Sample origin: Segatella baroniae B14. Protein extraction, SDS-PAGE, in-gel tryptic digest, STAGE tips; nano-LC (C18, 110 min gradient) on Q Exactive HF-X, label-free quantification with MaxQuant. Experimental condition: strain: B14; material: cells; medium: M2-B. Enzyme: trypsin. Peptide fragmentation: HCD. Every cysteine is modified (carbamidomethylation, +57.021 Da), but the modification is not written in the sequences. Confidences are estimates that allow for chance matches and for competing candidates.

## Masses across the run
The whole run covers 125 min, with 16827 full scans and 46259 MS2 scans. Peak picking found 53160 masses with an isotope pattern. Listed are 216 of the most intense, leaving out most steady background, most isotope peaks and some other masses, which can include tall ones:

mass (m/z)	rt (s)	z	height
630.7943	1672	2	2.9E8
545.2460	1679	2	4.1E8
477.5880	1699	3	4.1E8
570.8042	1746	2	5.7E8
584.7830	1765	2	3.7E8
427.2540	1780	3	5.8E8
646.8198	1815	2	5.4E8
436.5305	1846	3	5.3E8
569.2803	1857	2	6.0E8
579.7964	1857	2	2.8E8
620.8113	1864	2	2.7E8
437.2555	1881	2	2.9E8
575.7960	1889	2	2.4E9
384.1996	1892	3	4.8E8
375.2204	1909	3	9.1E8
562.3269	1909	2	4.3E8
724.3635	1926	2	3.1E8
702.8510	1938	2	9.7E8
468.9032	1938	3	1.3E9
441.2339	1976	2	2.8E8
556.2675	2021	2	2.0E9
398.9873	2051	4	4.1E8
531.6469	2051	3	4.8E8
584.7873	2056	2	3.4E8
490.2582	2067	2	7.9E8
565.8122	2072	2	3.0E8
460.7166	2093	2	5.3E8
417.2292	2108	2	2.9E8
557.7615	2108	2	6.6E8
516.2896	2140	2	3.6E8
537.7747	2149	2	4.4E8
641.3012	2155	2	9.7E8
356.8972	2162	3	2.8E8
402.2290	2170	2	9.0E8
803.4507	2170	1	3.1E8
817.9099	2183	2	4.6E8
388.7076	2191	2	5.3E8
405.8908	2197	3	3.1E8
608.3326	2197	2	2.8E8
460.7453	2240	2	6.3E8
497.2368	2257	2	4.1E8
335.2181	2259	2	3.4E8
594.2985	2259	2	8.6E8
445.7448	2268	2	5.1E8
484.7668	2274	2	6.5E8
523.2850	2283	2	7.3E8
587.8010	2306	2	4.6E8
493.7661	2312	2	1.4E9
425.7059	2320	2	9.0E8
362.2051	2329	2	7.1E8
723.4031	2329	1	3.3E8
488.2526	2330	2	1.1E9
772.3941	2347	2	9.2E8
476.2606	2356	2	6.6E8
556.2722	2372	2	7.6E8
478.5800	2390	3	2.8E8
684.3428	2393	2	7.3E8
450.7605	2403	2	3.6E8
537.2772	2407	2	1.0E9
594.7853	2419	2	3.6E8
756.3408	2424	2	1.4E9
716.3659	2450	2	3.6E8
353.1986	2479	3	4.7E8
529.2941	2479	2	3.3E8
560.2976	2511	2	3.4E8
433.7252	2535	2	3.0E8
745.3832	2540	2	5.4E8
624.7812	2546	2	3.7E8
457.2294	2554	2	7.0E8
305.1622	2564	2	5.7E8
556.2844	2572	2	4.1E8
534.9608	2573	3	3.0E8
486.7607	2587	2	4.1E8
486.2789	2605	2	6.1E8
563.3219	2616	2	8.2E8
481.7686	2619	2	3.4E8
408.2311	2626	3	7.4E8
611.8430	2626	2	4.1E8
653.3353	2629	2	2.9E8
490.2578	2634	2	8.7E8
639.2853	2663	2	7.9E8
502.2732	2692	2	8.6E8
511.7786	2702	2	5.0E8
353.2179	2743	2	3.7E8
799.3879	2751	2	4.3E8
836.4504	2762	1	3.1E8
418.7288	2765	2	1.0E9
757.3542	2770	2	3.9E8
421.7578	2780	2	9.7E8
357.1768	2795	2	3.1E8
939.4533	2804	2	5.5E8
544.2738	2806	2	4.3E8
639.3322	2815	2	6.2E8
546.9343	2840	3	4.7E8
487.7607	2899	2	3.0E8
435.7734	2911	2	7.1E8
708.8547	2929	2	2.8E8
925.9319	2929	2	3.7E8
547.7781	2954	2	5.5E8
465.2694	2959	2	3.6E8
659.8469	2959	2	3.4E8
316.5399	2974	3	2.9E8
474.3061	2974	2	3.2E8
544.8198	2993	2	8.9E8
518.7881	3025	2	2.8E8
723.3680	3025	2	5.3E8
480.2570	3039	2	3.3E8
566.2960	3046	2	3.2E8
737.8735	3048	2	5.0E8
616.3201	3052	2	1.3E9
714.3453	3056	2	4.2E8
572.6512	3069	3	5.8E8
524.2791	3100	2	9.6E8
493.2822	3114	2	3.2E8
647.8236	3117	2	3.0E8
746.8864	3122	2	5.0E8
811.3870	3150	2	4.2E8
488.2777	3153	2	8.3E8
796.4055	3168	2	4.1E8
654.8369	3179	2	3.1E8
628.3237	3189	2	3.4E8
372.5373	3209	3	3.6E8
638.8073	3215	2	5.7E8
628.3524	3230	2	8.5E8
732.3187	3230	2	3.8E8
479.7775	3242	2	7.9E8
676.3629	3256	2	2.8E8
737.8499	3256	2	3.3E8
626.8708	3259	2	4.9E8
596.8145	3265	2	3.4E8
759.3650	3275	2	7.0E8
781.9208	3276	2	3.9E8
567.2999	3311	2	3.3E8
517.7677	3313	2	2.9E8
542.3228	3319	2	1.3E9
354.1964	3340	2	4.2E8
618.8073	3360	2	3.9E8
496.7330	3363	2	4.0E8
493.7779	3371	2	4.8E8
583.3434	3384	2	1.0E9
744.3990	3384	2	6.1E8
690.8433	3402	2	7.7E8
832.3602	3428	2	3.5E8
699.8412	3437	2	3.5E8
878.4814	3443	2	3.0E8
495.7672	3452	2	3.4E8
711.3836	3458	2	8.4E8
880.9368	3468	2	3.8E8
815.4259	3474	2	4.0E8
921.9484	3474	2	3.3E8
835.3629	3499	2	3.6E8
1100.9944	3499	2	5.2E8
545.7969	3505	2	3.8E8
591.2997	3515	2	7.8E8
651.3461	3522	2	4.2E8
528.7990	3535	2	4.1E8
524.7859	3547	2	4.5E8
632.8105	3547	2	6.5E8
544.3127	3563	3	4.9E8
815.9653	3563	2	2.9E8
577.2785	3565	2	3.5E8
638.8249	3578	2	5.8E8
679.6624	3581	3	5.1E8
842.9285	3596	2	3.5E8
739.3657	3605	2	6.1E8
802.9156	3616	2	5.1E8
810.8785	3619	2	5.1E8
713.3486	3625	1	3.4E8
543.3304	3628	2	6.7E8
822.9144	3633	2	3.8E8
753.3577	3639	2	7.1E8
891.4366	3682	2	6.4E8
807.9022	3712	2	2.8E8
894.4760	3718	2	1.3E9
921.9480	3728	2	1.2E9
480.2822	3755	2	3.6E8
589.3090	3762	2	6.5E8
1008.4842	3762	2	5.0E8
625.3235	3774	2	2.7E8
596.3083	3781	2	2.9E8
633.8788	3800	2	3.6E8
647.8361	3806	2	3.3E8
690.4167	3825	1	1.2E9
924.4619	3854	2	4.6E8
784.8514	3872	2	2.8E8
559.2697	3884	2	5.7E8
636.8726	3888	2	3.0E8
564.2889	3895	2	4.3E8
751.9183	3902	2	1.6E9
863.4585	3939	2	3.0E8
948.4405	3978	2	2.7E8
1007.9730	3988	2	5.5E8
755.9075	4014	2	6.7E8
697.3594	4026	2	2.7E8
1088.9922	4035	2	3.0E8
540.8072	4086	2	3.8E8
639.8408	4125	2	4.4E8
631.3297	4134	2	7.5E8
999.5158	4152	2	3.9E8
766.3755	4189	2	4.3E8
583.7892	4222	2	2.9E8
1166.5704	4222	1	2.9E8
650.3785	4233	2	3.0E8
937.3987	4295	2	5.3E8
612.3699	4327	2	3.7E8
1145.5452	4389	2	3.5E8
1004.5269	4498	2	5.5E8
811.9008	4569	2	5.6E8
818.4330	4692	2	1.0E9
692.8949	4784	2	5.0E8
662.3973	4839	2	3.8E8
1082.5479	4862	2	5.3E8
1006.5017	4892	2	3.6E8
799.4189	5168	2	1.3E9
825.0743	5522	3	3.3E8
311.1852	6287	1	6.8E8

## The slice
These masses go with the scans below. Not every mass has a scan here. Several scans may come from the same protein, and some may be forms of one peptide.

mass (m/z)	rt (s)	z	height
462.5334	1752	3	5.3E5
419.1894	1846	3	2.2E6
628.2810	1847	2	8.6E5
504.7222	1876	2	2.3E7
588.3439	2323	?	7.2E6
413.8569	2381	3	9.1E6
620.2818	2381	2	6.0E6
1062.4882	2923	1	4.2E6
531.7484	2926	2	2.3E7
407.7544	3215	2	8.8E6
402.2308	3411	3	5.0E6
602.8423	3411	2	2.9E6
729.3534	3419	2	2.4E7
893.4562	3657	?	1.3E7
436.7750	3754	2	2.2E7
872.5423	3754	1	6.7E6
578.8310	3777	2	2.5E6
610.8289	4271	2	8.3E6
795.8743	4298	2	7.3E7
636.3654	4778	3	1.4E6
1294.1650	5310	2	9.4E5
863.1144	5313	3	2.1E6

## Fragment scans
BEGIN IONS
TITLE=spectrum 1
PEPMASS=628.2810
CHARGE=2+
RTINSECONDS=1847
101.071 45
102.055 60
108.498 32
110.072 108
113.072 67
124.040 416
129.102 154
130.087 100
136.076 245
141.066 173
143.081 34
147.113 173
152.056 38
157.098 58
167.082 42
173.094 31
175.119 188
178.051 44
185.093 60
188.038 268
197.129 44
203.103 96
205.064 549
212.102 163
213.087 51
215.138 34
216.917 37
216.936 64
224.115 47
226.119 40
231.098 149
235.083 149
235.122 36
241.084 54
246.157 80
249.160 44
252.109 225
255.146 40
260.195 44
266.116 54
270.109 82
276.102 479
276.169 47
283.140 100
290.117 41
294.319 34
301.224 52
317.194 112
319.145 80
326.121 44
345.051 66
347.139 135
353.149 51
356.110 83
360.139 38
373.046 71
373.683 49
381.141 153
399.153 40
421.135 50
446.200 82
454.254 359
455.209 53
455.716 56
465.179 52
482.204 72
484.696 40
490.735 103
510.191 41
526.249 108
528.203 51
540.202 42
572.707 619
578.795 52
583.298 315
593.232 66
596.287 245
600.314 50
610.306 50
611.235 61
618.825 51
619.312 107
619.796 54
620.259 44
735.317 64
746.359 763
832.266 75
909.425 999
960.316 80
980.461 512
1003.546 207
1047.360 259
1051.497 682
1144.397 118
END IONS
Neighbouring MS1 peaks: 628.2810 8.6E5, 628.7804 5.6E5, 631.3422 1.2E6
Candidate peptides:
* GM[+15.9949]AAYYEHAAR [0.99]
From: Hydroxylamine reductase (hcp, D8DUG0, Segatella baroniae)
Interpreted peaks: 175.119 is y(1) +R; 246.157 is y(2) +A; 317.194 is y(3) +A; 454.254 is y(4) +H; 583.298 is y(5) +E; 746.359 is y(6) +Y; 373.683 is y(6)++; 909.425 is y(7) +Y; 980.461 is y(8) +A; 490.735 is y(8)++; 1051.497 is y(9) +A; 526.249 is y(9)++; 205.064 is b(2) +GM[+15.9949]; 276.102 is b(3) +A; 347.139 is b(4) +A; 141.066 is b(2)-CH4SO; 212.102 is b(3)-CH4SO; 283.140 is b(4)-CH4SO; 319.145 is a(4); 143.081 is int AA; 290.117 is int M[+15.9949]AA; 102.055 is imm E; 110.072 is imm H; 136.076 is imm Y

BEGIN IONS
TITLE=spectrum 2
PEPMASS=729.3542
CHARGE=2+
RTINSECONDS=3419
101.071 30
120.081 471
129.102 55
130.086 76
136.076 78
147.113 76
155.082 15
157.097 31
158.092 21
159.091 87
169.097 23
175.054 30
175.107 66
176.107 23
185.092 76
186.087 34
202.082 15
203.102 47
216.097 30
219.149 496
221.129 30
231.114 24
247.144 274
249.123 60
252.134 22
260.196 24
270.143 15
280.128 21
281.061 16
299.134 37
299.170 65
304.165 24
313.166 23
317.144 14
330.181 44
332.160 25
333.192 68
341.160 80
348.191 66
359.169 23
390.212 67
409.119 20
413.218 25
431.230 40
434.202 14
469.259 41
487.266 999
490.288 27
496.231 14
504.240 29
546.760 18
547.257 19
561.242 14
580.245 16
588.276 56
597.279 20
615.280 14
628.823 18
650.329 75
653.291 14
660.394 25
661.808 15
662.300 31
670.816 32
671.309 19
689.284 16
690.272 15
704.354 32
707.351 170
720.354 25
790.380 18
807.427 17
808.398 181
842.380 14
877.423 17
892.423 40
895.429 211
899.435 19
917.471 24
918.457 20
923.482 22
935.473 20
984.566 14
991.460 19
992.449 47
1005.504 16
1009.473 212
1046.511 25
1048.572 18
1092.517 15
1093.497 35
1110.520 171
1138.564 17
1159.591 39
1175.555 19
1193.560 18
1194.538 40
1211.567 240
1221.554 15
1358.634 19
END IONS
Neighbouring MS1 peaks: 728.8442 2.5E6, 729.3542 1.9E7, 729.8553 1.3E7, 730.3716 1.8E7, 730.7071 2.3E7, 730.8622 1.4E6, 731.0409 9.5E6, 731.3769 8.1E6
Candidate peptides:
* VFTTNSTGYPGWK [0.99]
From: Hydroxylamine reductase (hcp, D8DUG0, Segatella baroniae)
Interpreted peaks: 147.113 is y(1) +K; 333.192 is y(2) +W; 390.212 is y(3) +G; 487.266 is y(4) +P; 650.329 is y(5) +Y; 707.351 is y(6) +G; 895.429 is y(8) +ST; 1009.473 is y(9) +N; 1110.520 is y(10) +T; 1211.567 is y(11) +T; 1358.634 is y(12) +F; 247.144 is b(2) +VF; 348.191 is b(3) +T; 129.102 is y(1)-H2O; 130.086 is y(1)-NH3; 877.423 is y(8)-H2O; 991.460 is y(9)-H2O; 992.449 is y(9)-NH3; 496.231 is y(9)-H2O++; 1092.517 is y(10)-H2O; 1093.497 is y(10)-NH3; 546.760 is y(10)-H2O++; 1193.560 is y(11)-H2O; 1194.538 is y(11)-NH3; 597.279 is y(11)-H2O++; 670.816 is y(12)-H2O++; 671.309 is y(12)-NH3++; 330.181 is b(3)-H2O; 431.230 is b(4)-H2O; 790.380 is b(8)-H2O; 219.149 is a(2); 720.354 is prec-H2O++; 155.082 is int PG; 175.107 is int TT-CO; 185.092 is int TT-H2O; 202.082 is int NS; 203.102 is int TT; 216.097 is int TN; 221.129 is int FT-CO; 231.114 is int FT-H2O; 249.123 is int FT; 299.134 is int TTN-H2O; 317.144 is int TTN; 341.160 is int PGW; 120.081 is imm F; 136.076 is imm Y; 159.091 is imm W; 547.257 is y(10)-H2O++ iso1
Likely co-fragmented peptide: NALLENVTVDANGK/2 at m/z 729.38, with 186.087 is b(2); 299.170 is b(3); 504.240 is y(5); 704.354 is y(7); 917.471 is y(9); 1046.511 is y(10); 1159.591 is y(11)

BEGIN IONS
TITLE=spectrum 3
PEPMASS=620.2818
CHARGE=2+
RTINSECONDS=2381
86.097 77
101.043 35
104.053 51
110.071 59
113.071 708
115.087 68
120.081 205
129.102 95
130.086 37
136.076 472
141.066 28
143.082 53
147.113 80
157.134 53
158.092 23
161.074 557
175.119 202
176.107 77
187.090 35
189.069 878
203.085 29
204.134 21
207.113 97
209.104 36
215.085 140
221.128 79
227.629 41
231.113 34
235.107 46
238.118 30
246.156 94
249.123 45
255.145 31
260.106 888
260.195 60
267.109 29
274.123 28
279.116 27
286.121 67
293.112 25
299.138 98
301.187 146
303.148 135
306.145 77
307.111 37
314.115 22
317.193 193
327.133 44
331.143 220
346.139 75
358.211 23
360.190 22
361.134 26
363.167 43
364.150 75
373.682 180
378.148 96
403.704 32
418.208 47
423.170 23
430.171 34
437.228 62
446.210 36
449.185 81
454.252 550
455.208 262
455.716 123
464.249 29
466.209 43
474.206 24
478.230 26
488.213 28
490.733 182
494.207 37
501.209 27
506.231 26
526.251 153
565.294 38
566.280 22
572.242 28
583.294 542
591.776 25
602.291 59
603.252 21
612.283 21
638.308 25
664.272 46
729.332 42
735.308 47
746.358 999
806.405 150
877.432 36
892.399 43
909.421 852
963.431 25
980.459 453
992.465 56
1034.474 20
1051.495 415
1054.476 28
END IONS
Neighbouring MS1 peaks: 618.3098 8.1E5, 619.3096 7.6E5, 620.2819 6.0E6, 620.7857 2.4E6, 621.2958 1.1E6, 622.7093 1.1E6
Compared with scan 1, this peptide measures about 16.00 Da lighter. Recurring here: that scan's y(5), y(6), y(6)++, y(7), y(8), y(8)++, y(9) and y(9)++. Shifted by that mass: scan 1's b(2) to 189.069, b(3) to 260.106, b(4) to 331.143.
Candidate peptides:
* GMAAYYEHAAR [0.99]
From: Hydroxylamine reductase (hcp, D8DUG0, Segatella baroniae)
Interpreted peaks: 175.119 is y(1) +R; 246.156 is y(2) +A; 317.193 is y(3) +A; 454.252 is y(4) +H; 583.294 is y(5) +E; 746.358 is y(6) +Y; 373.682 is y(6)++; 909.421 is y(7) +Y; 980.459 is y(8) +A; 490.733 is y(8)++; 1051.495 is y(9) +A; 526.251 is y(9)++; 591.776 is y(10)++ +M; 189.069 is b(2) +GM; 260.106 is b(3) +A; 331.143 is b(4) +A; 494.207 is b(5) +Y; 158.092 is y(1)-NH3; 437.228 is y(4)-NH3; 729.332 is y(6)-NH3; 892.399 is y(7)-NH3; 446.210 is y(7)-H2O++; 963.431 is y(8)-NH3; 1034.474 is y(9)-NH3; 161.074 is a(2); 303.148 is a(4); 466.209 is a(5); 115.087 is int AA-CO; 143.082 is int AA; 203.085 is int MA; 207.113 is int AY-CO; 209.104 is int HA; 235.107 is int AY; 267.109 is int EH; 274.123 is int MAA; 293.112 is int YE; 299.138 is int YY-CO; 306.145 is int AAY; 327.133 is int YY; 430.171 is int YEH; 501.209 is int YEHA; 104.053 is imm M; 110.071 is imm H; 136.076 is imm Y
Likely co-fragmented peptide: FTDAPASSYPGK/2 at m/z 620.80, with 147.113 is y(1); 204.134 is y(2); 249.123 is b(2); 301.187 is y(3); 364.150 is b(3); 464.249 is y(4); 806.405 is y(8); 992.465 is y(10)

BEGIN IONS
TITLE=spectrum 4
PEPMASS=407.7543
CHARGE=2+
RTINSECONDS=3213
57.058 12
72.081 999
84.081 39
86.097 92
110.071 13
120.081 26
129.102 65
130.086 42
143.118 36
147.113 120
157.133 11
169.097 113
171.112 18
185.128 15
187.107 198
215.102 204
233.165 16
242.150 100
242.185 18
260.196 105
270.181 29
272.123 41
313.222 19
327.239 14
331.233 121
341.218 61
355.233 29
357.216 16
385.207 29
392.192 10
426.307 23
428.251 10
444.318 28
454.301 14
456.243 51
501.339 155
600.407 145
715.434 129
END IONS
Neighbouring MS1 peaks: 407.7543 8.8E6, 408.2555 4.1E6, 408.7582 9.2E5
Candidate peptides:
* VDVGIALK [0.99]
From: Hydroxylamine reductase (hcp, D8DUG0, Segatella baroniae)
Interpreted peaks: 147.113 is y(1) +K; 260.196 is y(2) +L; 331.233 is y(3) +A; 444.318 is y(4) +I; 501.339 is y(5) +G; 600.407 is y(6) +V; 715.434 is y(7) +D; 215.102 is b(2) +VD; 129.102 is y(1)-H2O; 130.086 is y(1)-NH3; 242.185 is y(2)-H2O; 313.222 is y(3)-H2O; 426.307 is y(4)-H2O; 187.107 is a(2); 143.118 is int GI-CO; 157.133 is int IA-CO; 171.112 is int GI; 185.128 is int IA; 242.150 is int GIA; 270.181 is int VGI; 272.123 is int DVG; 341.218 is int VGIA; 355.233 is int GIAL; 385.207 is int DVGI; 72.081 is imm V; 84.081 is imm K-NH3; 86.097 is imm L/I

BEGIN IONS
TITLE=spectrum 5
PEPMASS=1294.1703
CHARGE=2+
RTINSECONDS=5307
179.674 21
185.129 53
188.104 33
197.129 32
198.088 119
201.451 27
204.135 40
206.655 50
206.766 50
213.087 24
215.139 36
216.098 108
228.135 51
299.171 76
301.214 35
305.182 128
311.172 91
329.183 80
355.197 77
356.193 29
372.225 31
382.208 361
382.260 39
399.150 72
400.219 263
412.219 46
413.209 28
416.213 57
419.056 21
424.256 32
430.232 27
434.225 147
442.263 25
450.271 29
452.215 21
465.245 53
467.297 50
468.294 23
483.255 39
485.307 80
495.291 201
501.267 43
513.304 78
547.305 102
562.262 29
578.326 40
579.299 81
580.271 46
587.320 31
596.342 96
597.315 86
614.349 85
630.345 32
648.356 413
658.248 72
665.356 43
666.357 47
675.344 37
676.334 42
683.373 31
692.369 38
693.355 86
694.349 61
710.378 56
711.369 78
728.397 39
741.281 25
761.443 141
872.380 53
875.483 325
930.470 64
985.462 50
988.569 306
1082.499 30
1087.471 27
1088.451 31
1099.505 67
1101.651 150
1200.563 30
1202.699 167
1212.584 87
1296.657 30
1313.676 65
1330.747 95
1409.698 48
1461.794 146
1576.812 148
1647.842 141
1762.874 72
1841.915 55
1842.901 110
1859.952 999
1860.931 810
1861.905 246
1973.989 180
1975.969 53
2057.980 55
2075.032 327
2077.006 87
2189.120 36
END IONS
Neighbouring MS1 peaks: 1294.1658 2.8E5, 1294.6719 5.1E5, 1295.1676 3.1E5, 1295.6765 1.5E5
Candidate peptides:
* ALNTITNPDADMQTLLNITLETGK [0.99]
From: Hydroxylamine reductase (hcp, D8DUG0, Segatella baroniae)
Interpreted peaks: 204.135 is y(2) +GK; 305.182 is y(3) +T; 434.225 is y(4) +E; 547.305 is y(5) +L; 648.356 is y(6) +T; 761.443 is y(7) +I; 875.483 is y(8) +N; 988.569 is y(9) +L; 1101.651 is y(10) +L; 1202.699 is y(11) +T; 1330.747 is y(12) +Q; 1461.794 is y(13) +M; 1576.812 is y(14) +D; 1647.842 is y(15) +A; 1762.874 is y(16) +D; 1859.952 is y(17) +P; 930.470 is y(17)++; 1973.989 is y(18) +N; 2075.032 is y(19) +T; 185.129 is b(2) +AL; 299.171 is b(3) +N; 400.219 is b(4) +T; 513.304 is b(5) +I; 614.349 is b(6) +T; 728.397 is b(7) +N; 416.213 is y(4)-H2O; 630.345 is y(6)-H2O; 1841.915 is y(17)-H2O; 1842.901 is y(17)-NH3; 2057.980 is y(19)-NH3; 382.208 is b(4)-H2O; 495.291 is b(5)-H2O; 596.342 is b(6)-H2O; 597.315 is b(6)-NH3; 710.378 is b(7)-H2O; 711.369 is b(7)-NH3; 372.225 is a(4); 485.307 is a(5); 188.104 is int NT-CO; 197.129 is int TI-H2O; 198.088 is int NT-H2O; 213.087 is int PD; 215.139 is int TI; 216.098 is int NT; 228.135 is int LN; 311.172 is int LNT-H2O; 329.183 is int LNT; 399.150 is int PDAD; 430.232 is int NTIT; 442.263 is int LNTI; 658.248 is int PDADMQ

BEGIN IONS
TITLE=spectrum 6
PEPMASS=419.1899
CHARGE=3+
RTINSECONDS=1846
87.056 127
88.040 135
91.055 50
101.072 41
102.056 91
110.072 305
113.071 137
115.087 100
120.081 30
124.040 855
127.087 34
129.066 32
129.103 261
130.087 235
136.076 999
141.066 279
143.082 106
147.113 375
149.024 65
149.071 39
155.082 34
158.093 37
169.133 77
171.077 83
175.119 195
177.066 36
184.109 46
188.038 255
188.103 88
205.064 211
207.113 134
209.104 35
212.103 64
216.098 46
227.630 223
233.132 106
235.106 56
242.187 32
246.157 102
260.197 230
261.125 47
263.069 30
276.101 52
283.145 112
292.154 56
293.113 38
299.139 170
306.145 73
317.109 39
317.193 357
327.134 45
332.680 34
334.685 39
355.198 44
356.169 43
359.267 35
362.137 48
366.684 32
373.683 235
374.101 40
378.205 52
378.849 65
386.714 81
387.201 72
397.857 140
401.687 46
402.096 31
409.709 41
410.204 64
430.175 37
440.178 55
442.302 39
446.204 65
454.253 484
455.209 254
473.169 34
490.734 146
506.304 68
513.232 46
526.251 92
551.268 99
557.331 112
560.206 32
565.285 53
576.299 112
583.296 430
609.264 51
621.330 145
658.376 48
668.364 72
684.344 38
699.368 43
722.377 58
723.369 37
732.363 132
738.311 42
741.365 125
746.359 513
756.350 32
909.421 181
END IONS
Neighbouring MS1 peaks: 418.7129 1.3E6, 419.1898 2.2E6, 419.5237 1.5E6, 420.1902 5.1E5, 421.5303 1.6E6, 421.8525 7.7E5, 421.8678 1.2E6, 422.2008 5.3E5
The same neutral mass as scan 1, at another charge and at about the same time. The peaks in common include that scan's y(3), y(4), y(5), y(6), y(6)++, y(7), y(8)++ and y(9)++.
Candidate peptides:
* GM[+15.9949]AAYYEHAAR [0.99]
From: Hydroxylamine reductase (hcp, D8DUG0, Segatella baroniae)
Interpreted peaks: 175.119 is y(1) +R; 246.157 is y(2) +A; 317.193 is y(3) +A; 454.253 is y(4) +H; 227.630 is y(4)++; 583.296 is y(5) +E; 292.154 is y(5)++; 746.359 is y(6) +Y; 373.683 is y(6)++; 909.421 is y(7) +Y; 490.734 is y(8)++ +A; 526.251 is y(9)++ +A; 205.064 is b(2) +GM[+15.9949]; 276.101 is b(3) +A; 158.093 is y(1)-NH3; 565.285 is y(5)-H2O; 283.145 is y(5)-H2O++; 141.066 is b(2)-CH4SO; 212.103 is b(3)-CH4SO; 446.204 is b(5)-CH4SO; 609.264 is b(6)-CH4SO; 738.311 is b(7)-CH4SO; 397.857 is prec-CH4SO+++; 115.087 is int AA-CO; 143.082 is int AA; 207.113 is int AY-CO; 209.104 is int HA; 235.106 is int AY; 293.113 is int YE; 299.139 is int YY-CO; 306.145 is int AAY; 327.134 is int YY; 430.175 is int YEH; 102.056 is imm E; 110.072 is imm H; 136.076 is imm Y
Likely co-fragmented peptide: NTDM[+15.9949]VLK/2 at m/z 418.71, with 147.113 is y(1); 216.098 is b(2); 260.197 is y(2); 359.267 is y(3); 506.304 is y(4); 621.330 is y(5); 722.377 is y(6)

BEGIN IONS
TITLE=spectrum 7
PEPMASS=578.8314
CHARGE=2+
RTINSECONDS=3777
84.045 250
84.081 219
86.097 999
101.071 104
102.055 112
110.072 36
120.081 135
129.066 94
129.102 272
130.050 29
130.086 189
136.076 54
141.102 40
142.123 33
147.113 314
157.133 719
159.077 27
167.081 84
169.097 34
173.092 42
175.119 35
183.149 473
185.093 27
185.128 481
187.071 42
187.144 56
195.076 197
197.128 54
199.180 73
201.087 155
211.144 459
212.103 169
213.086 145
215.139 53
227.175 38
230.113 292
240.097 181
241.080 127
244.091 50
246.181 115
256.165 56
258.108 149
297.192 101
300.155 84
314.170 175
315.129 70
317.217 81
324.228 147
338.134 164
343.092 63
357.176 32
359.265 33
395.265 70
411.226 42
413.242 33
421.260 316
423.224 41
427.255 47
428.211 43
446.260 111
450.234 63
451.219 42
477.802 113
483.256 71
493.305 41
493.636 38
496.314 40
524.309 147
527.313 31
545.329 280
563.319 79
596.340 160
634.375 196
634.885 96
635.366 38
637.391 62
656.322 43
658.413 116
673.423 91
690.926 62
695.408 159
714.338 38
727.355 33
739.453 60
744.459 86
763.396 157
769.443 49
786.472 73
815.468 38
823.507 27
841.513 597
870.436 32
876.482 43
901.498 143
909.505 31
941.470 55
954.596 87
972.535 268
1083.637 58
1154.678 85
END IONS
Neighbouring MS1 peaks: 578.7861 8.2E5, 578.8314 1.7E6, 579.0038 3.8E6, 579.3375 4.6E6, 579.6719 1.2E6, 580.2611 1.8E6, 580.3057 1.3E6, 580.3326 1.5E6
Candidate peptides:
* ALADQIVEAVK [0.99]
From: Hydroxylamine reductase (hcp, D8DUG0, Segatella baroniae)
Interpreted peaks: 147.113 is y(1) +K; 246.181 is y(2) +V; 317.217 is y(3) +A; 446.260 is y(4) +E; 545.329 is y(5) +V; 658.413 is y(6) +I; 786.472 is y(7) +Q; 901.498 is y(8) +D; 972.535 is y(9) +A; 185.128 is b(2) +AL; 256.165 is b(3) +A; 129.102 is y(1)-H2O; 130.086 is y(1)-NH3; 527.313 is y(5)-H2O; 769.443 is y(7)-NH3; 157.133 is a(2); 300.155 is int LAD; 315.129 is int ADQ; 357.176 is int DQI; 413.242 is int IVEA; 428.211 is int LADQ; 84.045 is imm E-H2O; 84.081 is imm K-NH3; 86.097 is imm L/I; 101.071 is imm Q; 102.055 is imm E

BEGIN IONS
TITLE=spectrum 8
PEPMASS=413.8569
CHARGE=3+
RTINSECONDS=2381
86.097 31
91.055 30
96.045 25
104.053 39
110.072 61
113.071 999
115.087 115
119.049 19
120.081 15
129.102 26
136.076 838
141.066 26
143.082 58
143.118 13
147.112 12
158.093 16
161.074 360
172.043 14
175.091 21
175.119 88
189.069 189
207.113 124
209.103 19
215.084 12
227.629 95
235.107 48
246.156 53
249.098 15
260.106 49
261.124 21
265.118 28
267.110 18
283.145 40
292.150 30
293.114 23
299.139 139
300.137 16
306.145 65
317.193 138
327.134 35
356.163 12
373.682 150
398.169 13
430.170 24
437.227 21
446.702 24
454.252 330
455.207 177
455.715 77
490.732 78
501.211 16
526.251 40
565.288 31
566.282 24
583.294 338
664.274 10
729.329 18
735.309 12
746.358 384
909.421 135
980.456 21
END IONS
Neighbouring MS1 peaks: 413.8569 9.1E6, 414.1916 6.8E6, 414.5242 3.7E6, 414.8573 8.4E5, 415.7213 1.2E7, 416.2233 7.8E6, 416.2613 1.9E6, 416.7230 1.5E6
The same neutral mass as scan 3, in a different charge state and at about the same time. Recurring here: that scan's y(4), y(5), y(6), y(6)++, y(7), y(8), y(8)++ and y(9)++.
Candidate peptides:
* GMAAYYEHAAR [0.99]
From: Hydroxylamine reductase (hcp, D8DUG0, Segatella baroniae)
Interpreted peaks: 175.119 is y(1) +R; 246.156 is y(2) +A; 317.193 is y(3) +A; 454.252 is y(4) +H; 227.629 is y(4)++; 583.294 is y(5) +E; 292.150 is y(5)++; 746.358 is y(6) +Y; 373.682 is y(6)++; 909.421 is y(7) +Y; 980.456 is y(8) +A; 490.732 is y(8)++; 526.251 is y(9)++ +A; 189.069 is b(2) +GM; 260.106 is b(3) +A; 158.093 is y(1)-NH3; 437.227 is y(4)-NH3; 565.288 is y(5)-H2O; 283.145 is y(5)-H2O++; 729.329 is y(6)-NH3; 446.702 is y(7)-NH3++; 161.074 is a(2); 115.087 is int AA-CO; 143.082 is int AA; 207.113 is int AY-CO; 209.103 is int HA; 235.107 is int AY; 249.098 is int EH-H2O; 265.118 is int YE-CO; 267.110 is int EH; 293.114 is int YE; 299.139 is int YY-CO; 306.145 is int AAY; 327.134 is int YY; 398.169 is int AYY; 430.170 is int YEH; 501.211 is int YEHA; 104.053 is imm M; 110.072 is imm H; 136.076 is imm Y

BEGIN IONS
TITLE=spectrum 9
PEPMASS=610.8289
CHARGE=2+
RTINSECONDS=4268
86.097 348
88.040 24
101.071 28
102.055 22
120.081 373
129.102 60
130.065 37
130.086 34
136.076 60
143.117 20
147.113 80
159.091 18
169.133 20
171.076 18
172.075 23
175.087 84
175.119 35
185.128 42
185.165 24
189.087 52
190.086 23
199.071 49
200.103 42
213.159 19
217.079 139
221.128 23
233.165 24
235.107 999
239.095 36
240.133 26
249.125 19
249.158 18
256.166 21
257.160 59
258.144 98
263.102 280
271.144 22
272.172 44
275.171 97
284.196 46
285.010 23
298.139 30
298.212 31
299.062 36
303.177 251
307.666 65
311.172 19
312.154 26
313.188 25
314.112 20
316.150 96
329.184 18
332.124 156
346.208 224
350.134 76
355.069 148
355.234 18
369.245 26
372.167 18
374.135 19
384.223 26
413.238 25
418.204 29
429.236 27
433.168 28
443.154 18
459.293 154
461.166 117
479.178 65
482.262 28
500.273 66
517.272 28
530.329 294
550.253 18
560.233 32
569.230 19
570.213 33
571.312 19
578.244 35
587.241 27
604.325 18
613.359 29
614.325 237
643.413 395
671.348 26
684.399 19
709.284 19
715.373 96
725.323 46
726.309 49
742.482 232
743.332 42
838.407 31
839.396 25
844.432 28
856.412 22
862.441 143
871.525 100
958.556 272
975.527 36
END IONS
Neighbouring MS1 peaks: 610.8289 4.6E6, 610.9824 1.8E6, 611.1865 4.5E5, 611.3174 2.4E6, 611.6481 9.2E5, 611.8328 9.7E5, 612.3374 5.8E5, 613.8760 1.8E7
Candidate peptides:
* DFSEVIALAQK [0.99]
From: Hydroxylamine reductase (hcp, D8DUG0, Segatella baroniae)
Interpreted peaks: 147.113 is y(1) +K; 275.171 is y(2) +Q; 346.208 is y(3) +A; 459.293 is y(4) +L; 530.329 is y(5) +A; 643.413 is y(6) +I; 742.482 is y(7) +V; 871.525 is y(8) +E; 958.556 is y(9) +S; 263.102 is b(2) +DF; 350.134 is b(3) +S; 479.178 is b(4) +E; 578.244 is b(5) +V; 129.102 is y(1)-H2O; 130.086 is y(1)-NH3; 257.160 is y(2)-H2O; 258.144 is y(2)-NH3; 329.184 is y(3)-NH3; 332.124 is b(3)-H2O; 461.166 is b(4)-H2O; 560.233 is b(5)-H2O; 88.040 is a(1); 235.107 is a(2); 550.253 is a(5); 185.128 is int IA; 185.165 is int VI-CO; 200.103 is int AQ; 213.159 is int VI; 256.166 is int ALA; 284.196 is int VIA; 298.139 is int SEV-H2O; 298.212 is int IAL; 313.188 is int LAQ; 316.150 is int SEV; 384.223 is int ALAQ; 413.238 is int EVIA; 429.236 is int SEVI; 86.097 is imm L/I; 101.071 is imm Q; 102.055 is imm E; 120.081 is imm F
Likely co-fragmented peptide: QTDANGVGLLFTPVDQR/3 at m/z 610.98, with 175.119 is y(1); 303.177 is y(2); 418.204 is y(3); 517.272 is y(4); 587.241 is b(6); 614.325 is y(5); 715.373 is y(6); 743.332 is b(8); 856.412 is b(9); 862.441 is y(7); 975.527 is y(8)

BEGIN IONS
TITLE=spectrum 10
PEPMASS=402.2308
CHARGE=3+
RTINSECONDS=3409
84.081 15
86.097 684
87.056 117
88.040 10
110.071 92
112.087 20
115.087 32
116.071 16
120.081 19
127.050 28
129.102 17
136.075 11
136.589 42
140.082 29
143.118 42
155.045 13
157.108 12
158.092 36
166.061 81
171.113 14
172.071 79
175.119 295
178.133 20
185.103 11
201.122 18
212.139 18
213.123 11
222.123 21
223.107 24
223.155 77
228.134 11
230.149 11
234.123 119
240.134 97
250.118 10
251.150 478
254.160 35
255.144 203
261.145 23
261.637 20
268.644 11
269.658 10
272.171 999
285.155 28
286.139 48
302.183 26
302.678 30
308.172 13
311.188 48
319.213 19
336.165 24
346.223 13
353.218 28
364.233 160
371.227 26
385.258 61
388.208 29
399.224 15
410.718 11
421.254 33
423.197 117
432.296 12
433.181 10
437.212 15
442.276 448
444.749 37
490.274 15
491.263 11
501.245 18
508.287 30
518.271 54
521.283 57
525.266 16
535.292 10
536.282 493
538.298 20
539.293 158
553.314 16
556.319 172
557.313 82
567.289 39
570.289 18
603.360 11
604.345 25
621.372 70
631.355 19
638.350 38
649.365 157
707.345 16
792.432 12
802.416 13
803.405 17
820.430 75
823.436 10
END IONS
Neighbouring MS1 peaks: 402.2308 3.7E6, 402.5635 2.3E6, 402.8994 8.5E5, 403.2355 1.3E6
Candidate peptides:
* LHLGDINGIPR [0.99]
From: Hydroxylamine reductase (hcp, D8DUG0, Segatella baroniae)
Interpreted peaks: 175.119 is y(1) +R; 272.171 is y(2) +P; 136.589 is y(2)++; 385.258 is y(3) +I; 442.276 is y(4) +G; 556.319 is y(5) +N; 251.150 is b(2) +LH; 364.233 is b(3) +L; 421.254 is b(4) +G; 536.282 is b(5) +D; 268.644 is b(5)++; 649.365 is b(6) +I; 820.430 is b(8) +NG; 410.718 is b(8)++; 157.108 is y(1)-H2O; 158.092 is y(1)-NH3; 254.160 is y(2)-H2O; 255.144 is y(2)-NH3; 539.293 is y(5)-NH3; 823.436 is y(8)-H2O; 346.223 is b(3)-H2O; 518.271 is b(5)-H2O; 631.355 is b(6)-H2O; 802.416 is b(8)-H2O; 803.405 is b(8)-NH3; 223.155 is a(2); 508.287 is a(5); 621.372 is a(6); 792.432 is a(8); 143.118 is int LG-CO; 171.113 is int LG; 172.071 is int NG; 228.134 is int IN; 285.155 is int ING; 286.139 is int LGD; 308.172 is int HLG; 399.224 is int LGDI; 423.197 is int HLGD; 86.097 is imm L/I; 87.056 is imm N; 88.040 is imm D; 110.071 is imm H; 112.087 is imm R-NH3

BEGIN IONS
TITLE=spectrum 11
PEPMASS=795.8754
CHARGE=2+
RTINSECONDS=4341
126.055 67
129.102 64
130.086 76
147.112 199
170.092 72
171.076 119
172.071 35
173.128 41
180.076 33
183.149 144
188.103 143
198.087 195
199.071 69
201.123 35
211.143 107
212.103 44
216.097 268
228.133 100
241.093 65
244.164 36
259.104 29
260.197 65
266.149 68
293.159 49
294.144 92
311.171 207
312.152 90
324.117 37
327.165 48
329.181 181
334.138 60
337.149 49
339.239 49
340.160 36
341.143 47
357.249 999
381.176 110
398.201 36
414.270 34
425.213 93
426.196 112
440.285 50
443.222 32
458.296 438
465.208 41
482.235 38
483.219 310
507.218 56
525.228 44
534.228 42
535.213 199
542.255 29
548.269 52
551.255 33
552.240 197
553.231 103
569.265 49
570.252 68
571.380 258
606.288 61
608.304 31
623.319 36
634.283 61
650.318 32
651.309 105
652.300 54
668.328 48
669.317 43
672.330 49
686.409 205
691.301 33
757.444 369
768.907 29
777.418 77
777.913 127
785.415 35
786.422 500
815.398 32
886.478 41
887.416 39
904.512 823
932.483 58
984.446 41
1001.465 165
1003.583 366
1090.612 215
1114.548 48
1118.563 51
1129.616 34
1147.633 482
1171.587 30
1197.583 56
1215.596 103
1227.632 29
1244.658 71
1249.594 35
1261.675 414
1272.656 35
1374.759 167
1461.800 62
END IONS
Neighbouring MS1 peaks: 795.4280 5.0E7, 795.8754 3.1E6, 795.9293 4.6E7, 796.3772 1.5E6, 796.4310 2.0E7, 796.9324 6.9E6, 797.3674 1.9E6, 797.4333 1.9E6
Candidate peptides: unidentified
Part of the spectrum fits: QSLNGSVFADITPIK/2 at m/z 795.43, with 147.112 is y(1); 216.097 is b(2); 260.197 is y(2); 329.181 is b(3); 357.249 is y(3); 443.222 is b(4); 458.296 is y(4); 571.380 is y(5); 686.409 is y(6); 757.444 is y(7); 904.512 is y(8); 1003.583 is y(9); 1090.612 is y(10); 1147.633 is y(11); 1261.675 is y(12); 1374.759 is y(13); 1461.800 is y(14)

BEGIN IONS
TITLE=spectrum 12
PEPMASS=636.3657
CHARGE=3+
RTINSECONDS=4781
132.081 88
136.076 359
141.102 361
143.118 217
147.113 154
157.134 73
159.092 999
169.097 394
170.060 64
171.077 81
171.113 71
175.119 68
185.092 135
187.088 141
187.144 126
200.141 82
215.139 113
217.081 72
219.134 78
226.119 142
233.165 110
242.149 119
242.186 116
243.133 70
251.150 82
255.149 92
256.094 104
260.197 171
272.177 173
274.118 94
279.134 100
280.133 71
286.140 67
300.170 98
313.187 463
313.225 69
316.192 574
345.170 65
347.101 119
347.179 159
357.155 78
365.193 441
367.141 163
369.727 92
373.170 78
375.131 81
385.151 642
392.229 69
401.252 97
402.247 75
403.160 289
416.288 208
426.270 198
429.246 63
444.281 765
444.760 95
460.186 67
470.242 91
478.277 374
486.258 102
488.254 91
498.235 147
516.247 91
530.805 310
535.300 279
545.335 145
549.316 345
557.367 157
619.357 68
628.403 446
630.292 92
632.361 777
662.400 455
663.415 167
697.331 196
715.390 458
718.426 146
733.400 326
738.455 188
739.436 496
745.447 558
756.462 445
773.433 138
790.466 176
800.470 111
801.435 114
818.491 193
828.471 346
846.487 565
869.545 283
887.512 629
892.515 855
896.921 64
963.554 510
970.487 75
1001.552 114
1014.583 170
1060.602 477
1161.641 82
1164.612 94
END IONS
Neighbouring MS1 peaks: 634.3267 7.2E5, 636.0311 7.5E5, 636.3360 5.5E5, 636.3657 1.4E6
Candidate peptides:
* NIHLGPTLPAFISEGVLK with an M+1 precursor [0.99]
From: Hydroxylamine reductase (hcp, D8DUG0, Segatella baroniae)
Interpreted peaks: 147.113 is y(1) +K; 260.197 is y(2) +L; 416.288 is y(4) +GV; 545.335 is y(5) +E; 745.447 is y(7) +IS; 892.515 is y(8) +F; 963.554 is y(9) +A; 1060.602 is y(10) +P; 530.805 is y(10)++; 365.193 is b(3) +NIH; 478.277 is b(4) +L; 535.300 is b(5) +G; 632.361 is b(6) +P; 733.400 is b(7) +T; 846.487 is b(8) +L; 1014.583 is b(10) +PA; 1161.641 is b(11) +F; 242.186 is y(2)-H2O; 887.512 is y(17)-H2O++; 347.179 is b(3)-H2O; 715.390 is b(7)-H2O; 828.471 is b(8)-H2O; 200.141 is a(2); 818.491 is a(8); 286.140 is int EGV; 373.170 is int SEGV

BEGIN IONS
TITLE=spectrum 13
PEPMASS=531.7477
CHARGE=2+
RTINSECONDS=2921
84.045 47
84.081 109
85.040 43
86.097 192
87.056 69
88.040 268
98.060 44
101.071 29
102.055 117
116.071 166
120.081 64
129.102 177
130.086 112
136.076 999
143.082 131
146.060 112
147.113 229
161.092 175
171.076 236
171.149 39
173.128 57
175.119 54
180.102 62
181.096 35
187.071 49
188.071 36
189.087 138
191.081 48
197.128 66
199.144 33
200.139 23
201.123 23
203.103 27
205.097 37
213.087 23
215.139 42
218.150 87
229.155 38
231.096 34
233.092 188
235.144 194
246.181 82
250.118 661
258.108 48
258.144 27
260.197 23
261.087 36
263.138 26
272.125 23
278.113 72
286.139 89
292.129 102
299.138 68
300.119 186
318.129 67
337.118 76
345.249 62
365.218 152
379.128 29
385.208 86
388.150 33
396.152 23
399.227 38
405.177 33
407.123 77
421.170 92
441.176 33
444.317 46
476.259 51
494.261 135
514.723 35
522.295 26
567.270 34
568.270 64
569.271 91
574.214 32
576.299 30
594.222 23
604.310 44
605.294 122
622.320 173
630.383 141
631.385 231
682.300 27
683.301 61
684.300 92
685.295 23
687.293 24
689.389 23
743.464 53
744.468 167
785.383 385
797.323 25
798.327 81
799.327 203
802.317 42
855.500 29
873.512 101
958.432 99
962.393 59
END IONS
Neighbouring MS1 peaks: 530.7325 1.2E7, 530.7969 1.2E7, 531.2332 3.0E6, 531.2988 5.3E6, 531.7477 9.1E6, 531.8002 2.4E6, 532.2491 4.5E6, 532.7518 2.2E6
Candidate peptides:
* NYYQEFAK [0.99]
From: Hydroxylamine reductase (hcp, D8DUG0, Segatella baroniae)
Interpreted peaks: 147.113 is y(1) +K; 218.150 is y(2) +A; 365.218 is y(3) +F; 494.261 is y(4) +E; 622.320 is y(5) +Q; 785.383 is y(6) +Y; 278.113 is b(2) +NY; 441.176 is b(3) +Y; 129.102 is y(1)-H2O; 130.086 is y(1)-NH3; 200.139 is y(2)-H2O; 201.123 is y(2)-NH3; 604.310 is y(5)-H2O; 605.294 is y(5)-NH3; 261.087 is b(2)-NH3; 87.056 is a(1); 250.118 is a(2); 405.177 is int QEF; 421.170 is int YQE; 84.045 is imm E-H2O; 84.081 is imm K-NH3; 101.071 is imm Q; 102.055 is imm E; 120.081 is imm F; 136.076 is imm Y
Likely co-fragmented peptide: STEIGEVVVK/2 at m/z 530.80, with 189.087 is b(2); 246.181 is y(2); 318.129 is b(3); 345.249 is y(3); 444.317 is y(4); 630.383 is y(6); 743.464 is y(7)

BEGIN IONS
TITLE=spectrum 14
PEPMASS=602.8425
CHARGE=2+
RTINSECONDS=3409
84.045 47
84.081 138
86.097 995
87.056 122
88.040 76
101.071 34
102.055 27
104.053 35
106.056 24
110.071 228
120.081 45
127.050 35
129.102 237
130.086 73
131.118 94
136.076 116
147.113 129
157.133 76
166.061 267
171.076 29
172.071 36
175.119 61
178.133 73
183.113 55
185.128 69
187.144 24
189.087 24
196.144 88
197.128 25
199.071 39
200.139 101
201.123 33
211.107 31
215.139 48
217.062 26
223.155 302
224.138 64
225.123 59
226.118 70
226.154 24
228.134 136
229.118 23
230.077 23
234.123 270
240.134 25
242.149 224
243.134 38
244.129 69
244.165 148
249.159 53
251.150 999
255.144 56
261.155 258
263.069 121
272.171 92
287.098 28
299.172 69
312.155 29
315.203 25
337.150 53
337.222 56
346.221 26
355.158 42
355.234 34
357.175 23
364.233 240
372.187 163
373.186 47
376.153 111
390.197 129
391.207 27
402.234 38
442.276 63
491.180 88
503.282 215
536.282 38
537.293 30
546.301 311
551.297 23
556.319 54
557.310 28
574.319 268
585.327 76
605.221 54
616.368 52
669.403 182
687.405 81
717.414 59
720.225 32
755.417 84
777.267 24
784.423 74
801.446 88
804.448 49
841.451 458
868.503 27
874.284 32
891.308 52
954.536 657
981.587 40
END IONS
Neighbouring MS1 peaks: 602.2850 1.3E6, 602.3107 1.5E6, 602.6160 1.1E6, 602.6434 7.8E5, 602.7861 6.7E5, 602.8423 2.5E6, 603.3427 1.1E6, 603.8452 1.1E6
Same neutral mass as scan 10, at another charge and at about the same time. Recurring here: that scan's b(2), b(3), b(5), y(1), y(2), y(4) and y(5).
Candidate peptides:
* LHLGDINGIPR [0.99]
From: Hydroxylamine reductase (hcp, D8DUG0, Segatella baroniae)
Interpreted peaks: 175.119 is y(1) +R; 272.171 is y(2) +P; 442.276 is y(4) +GI; 556.319 is y(5) +N; 669.403 is y(6) +I; 784.423 is y(7) +D; 841.451 is y(8) +G; 954.536 is y(9) +L; 546.301 is y(10)++ +H; 251.150 is b(2) +LH; 364.233 is b(3) +L; 536.282 is b(5) +GD; 255.144 is y(2)-NH3; 537.293 is y(10)-H2O++; 346.221 is b(3)-H2O; 223.155 is a(2); 172.071 is int NG; 200.139 is int IN-CO; 201.123 is int DI-CO; 228.134 is int IN; 229.118 is int DI; 86.097 is imm L/I; 87.056 is imm N; 88.040 is imm D; 110.071 is imm H
Likely co-fragmented peptide: M[+15.9949]DLDNDGNLNIAIENK/3 at m/z 602.29, with 147.113 is y(1); 261.155 is y(2); 263.069 is b(2); 376.153 is b(3); 390.197 is y(3); 491.180 is b(4); 503.282 is y(4); 574.319 is y(5); 605.221 is b(5); 687.405 is y(6); 777.267 is b(7); 801.446 is y(7); 891.308 is b(8)

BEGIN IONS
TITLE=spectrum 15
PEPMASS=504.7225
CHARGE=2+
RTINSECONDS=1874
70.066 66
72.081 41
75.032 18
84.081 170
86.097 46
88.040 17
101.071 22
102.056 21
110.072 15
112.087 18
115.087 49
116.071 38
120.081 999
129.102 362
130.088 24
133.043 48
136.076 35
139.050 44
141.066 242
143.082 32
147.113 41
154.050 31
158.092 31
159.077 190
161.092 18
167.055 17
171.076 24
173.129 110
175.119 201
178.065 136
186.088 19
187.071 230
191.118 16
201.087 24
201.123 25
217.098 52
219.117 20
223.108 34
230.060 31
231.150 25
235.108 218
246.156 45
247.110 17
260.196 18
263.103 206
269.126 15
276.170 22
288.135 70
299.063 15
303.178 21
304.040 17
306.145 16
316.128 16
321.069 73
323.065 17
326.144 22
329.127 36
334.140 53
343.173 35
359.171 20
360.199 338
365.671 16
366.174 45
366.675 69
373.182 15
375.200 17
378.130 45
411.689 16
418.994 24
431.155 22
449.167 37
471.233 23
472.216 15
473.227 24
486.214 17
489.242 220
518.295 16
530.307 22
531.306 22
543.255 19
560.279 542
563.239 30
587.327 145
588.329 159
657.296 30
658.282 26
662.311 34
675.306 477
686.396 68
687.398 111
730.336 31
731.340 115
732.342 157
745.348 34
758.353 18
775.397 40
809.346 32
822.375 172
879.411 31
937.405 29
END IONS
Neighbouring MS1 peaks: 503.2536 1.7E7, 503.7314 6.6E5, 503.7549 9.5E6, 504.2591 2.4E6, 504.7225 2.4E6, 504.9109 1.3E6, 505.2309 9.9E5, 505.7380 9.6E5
Candidate peptides:
* ADFDAEGQR [0.99]
From: Hydroxylamine reductase (hcp, D8DUG0, Segatella baroniae)
Interpreted peaks: 175.119 is y(1) +R; 303.178 is y(2) +Q; 360.199 is y(3) +G; 489.242 is y(4) +E; 560.279 is y(5) +A; 675.306 is y(6) +D; 822.375 is y(7) +F; 411.689 is y(7)++; 937.405 is y(8) +D; 187.071 is b(2) +AD; 334.140 is b(3) +F; 449.167 is b(4) +D; 158.092 is y(1)-NH3; 343.173 is y(3)-NH3; 471.233 is y(4)-H2O; 472.216 is y(4)-NH3; 543.255 is y(5)-NH3; 657.296 is y(6)-H2O; 658.282 is y(6)-NH3; 316.128 is b(3)-H2O; 431.155 is b(4)-H2O; 159.077 is a(2); 306.145 is a(3); 186.088 is int GQ; 201.087 is int AE; 235.108 is int DF-CO; 263.103 is int DF; 378.130 is int DFD; 88.040 is imm D; 101.071 is imm Q; 102.056 is imm E; 112.087 is imm R-NH3; 120.081 is imm F

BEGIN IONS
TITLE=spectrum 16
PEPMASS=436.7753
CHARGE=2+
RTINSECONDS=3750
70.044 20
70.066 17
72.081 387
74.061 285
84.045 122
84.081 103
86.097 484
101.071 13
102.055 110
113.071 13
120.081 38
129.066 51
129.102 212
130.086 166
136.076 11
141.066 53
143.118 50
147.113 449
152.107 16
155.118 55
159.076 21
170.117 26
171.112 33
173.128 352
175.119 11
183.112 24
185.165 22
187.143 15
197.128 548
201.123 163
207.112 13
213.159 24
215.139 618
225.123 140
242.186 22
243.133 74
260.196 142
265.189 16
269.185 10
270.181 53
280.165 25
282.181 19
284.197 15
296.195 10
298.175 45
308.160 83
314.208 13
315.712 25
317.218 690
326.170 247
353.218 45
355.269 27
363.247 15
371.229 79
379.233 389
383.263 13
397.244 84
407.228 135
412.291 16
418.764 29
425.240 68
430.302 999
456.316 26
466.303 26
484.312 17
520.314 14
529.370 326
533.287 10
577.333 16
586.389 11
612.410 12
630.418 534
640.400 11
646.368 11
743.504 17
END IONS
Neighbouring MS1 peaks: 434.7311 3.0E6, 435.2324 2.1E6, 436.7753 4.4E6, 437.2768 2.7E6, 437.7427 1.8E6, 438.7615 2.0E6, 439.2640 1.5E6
Candidate peptides:
* ELTVLGLK [0.99]
From: Hydroxylamine reductase (hcp, D8DUG0, Segatella baroniae)
Interpreted peaks: 147.113 is y(1) +K; 260.196 is y(2) +L; 317.218 is y(3) +G; 430.302 is y(4) +L; 529.370 is y(5) +V; 265.189 is y(5)++; 630.418 is y(6) +T; 315.712 is y(6)++; 743.504 is y(7) +L; 243.133 is b(2) +EL; 129.102 is y(1)-H2O; 130.086 is y(1)-NH3; 242.186 is y(2)-H2O; 412.291 is y(4)-H2O; 612.410 is y(6)-H2O; 363.247 is y(7)-H2O++; 225.123 is b(2)-H2O; 326.170 is b(3)-H2O; 425.240 is b(4)-H2O; 102.055 is a(1); 215.139 is a(2); 143.118 is int LG-CO; 171.112 is int LG; 173.128 is int TV-CO; 183.112 is int TV-H2O; 185.165 is int VL-CO; 201.123 is int TV; 213.159 is int VL; 270.181 is int VLG; 284.197 is int LGL; 296.195 is int LTV-H2O; 314.208 is int LTV; 371.229 is int TVLG; 383.263 is int VLGL; 72.081 is imm V; 74.061 is imm T; 84.045 is imm E-H2O; 84.081 is imm K-NH3; 86.097 is imm L/I

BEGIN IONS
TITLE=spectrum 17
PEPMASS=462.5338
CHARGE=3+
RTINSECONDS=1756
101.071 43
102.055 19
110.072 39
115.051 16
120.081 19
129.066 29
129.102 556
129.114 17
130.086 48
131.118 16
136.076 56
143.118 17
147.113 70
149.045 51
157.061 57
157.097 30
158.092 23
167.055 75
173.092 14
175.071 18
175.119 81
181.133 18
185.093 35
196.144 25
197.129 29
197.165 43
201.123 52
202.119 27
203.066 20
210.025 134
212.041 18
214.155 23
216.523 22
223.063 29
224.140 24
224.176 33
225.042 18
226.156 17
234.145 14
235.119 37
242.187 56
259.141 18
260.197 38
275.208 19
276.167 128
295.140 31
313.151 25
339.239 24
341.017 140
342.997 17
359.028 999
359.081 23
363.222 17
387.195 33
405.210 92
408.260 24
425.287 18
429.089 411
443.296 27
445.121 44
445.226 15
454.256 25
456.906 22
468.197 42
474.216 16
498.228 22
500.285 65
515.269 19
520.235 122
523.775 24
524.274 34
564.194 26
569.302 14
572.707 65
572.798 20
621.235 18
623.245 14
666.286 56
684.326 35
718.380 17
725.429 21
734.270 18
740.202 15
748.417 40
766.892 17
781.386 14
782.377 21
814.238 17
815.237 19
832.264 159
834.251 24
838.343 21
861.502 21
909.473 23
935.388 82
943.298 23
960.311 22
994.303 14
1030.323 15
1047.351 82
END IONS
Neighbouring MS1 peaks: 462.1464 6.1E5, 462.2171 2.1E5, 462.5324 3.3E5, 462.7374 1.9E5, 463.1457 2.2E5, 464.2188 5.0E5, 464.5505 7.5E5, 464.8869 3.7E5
Candidate peptides: no peptide assigned

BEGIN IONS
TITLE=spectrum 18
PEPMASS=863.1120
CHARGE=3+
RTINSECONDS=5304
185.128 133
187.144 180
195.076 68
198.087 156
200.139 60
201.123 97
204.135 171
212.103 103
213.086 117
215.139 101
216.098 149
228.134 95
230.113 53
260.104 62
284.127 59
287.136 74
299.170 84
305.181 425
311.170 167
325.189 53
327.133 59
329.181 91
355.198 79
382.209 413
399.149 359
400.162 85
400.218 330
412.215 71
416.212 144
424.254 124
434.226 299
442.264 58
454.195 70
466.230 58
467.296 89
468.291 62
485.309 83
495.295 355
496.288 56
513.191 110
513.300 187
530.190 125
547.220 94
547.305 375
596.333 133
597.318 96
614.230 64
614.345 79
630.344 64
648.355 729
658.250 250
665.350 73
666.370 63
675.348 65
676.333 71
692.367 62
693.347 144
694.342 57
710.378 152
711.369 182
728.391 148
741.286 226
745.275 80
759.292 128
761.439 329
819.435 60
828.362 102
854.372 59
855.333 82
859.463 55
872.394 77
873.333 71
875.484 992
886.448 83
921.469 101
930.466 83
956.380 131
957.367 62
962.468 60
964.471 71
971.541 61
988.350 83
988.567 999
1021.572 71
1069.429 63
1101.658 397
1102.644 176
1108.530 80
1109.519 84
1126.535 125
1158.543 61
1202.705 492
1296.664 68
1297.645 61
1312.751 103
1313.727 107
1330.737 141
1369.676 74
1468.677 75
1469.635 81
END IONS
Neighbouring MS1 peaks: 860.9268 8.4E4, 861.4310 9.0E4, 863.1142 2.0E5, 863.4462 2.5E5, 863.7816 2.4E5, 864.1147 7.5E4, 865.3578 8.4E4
Same neutral mass as scan 5, at another charge and at about the same time. Shared peaks include that scan's y(6), y(7), y(8), y(9), y(10), y(11), y(12) and y(17)++.
Candidate peptides:
* ALNTITNPDADMQTLLNITLETGK [0.99]
From: Hydroxylamine reductase (hcp, D8DUG0, Segatella baroniae)
Interpreted peaks: 204.135 is y(2) +GK; 305.181 is y(3) +T; 434.226 is y(4) +E; 547.305 is y(5) +L; 648.355 is y(6) +T; 761.439 is y(7) +I; 875.484 is y(8) +N; 988.567 is y(9) +L; 1101.658 is y(10) +L; 1202.705 is y(11) +T; 1330.737 is y(12) +Q; 930.466 is y(17)++; 185.128 is b(2) +AL; 299.170 is b(3) +N; 400.218 is b(4) +T; 513.300 is b(5) +I; 614.345 is b(6) +T; 728.391 is b(7) +N; 1126.535 is b(11); 416.212 is y(4)-H2O; 630.344 is y(6)-H2O; 971.541 is y(9)-NH3; 1312.751 is y(12)-H2O; 1313.727 is y(12)-NH3; 921.469 is y(17)-H2O++; 382.209 is b(4)-H2O; 495.295 is b(5)-H2O; 596.333 is b(6)-H2O; 597.318 is b(6)-NH3; 710.378 is b(7)-H2O; 711.369 is b(7)-NH3; 1108.530 is b(11)-H2O; 1109.519 is b(11)-NH3; 1468.677 is b(14)-H2O; 1469.635 is b(14)-NH3; 485.309 is a(5); 187.144 is int TI-CO; 198.087 is int NT-H2O; 200.139 is int LN-CO; 212.103 is int NP; 213.086 is int PD; 215.139 is int TI; 216.098 is int NT; 228.134 is int LN; 230.113 is int QT; 260.104 is int MQ; 311.170 is int LNT-H2O; 329.181 is int LNT; 399.149 is int PDAD; 442.264 is int LNTI; 530.190 is int PDADM; 658.250 is int PDADMQ

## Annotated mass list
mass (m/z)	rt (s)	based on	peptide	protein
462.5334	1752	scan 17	unknown	-
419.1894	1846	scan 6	GM[+15.9949]AAYYEHAAR	hcp
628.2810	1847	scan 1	GM[+15.9949]AAYYEHAAR	hcp
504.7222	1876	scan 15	ADFDAEGQR	hcp
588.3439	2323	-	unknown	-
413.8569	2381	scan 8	GMAAYYEHAAR	hcp
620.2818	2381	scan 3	GMAAYYEHAAR	hcp
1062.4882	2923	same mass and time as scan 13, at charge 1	NYYQEFAK	hcp
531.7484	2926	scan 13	NYYQEFAK	hcp
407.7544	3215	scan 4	VDVGIALK	hcp
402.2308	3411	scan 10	LHLGDINGIPR	hcp
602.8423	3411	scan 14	LHLGDINGIPR	hcp
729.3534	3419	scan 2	VFTTNSTGYPGWK	hcp
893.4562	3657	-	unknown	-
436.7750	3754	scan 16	ELTVLGLK	hcp
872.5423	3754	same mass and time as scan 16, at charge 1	ELTVLGLK	hcp
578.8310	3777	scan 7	ALADQIVEAVK	hcp
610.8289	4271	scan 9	DFSEVIALAQK	hcp
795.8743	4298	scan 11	unknown	-
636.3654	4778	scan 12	NIHLGPTLPAFISEGVLK with an M+1 precursor	hcp
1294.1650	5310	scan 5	ALNTITNPDADMQTLLNITLETGK	hcp
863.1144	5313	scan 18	ALNTITNPDADMQTLLNITLETGK	hcp

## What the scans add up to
- Scans 1, 2, 3, 4, 5, 6, 7, 8, 9, 10, 12, 13, 14, 15, 16 and 18: 11 peptides of Hydroxylamine reductase (hcp, D8DUG0, Segatella baroniae). These scans cover residues 91-98, 125-133, 149-167, 182-205, 327-339, 350-360, 383-393, 414-421, 442-452 and 511-528 of its 551 residues.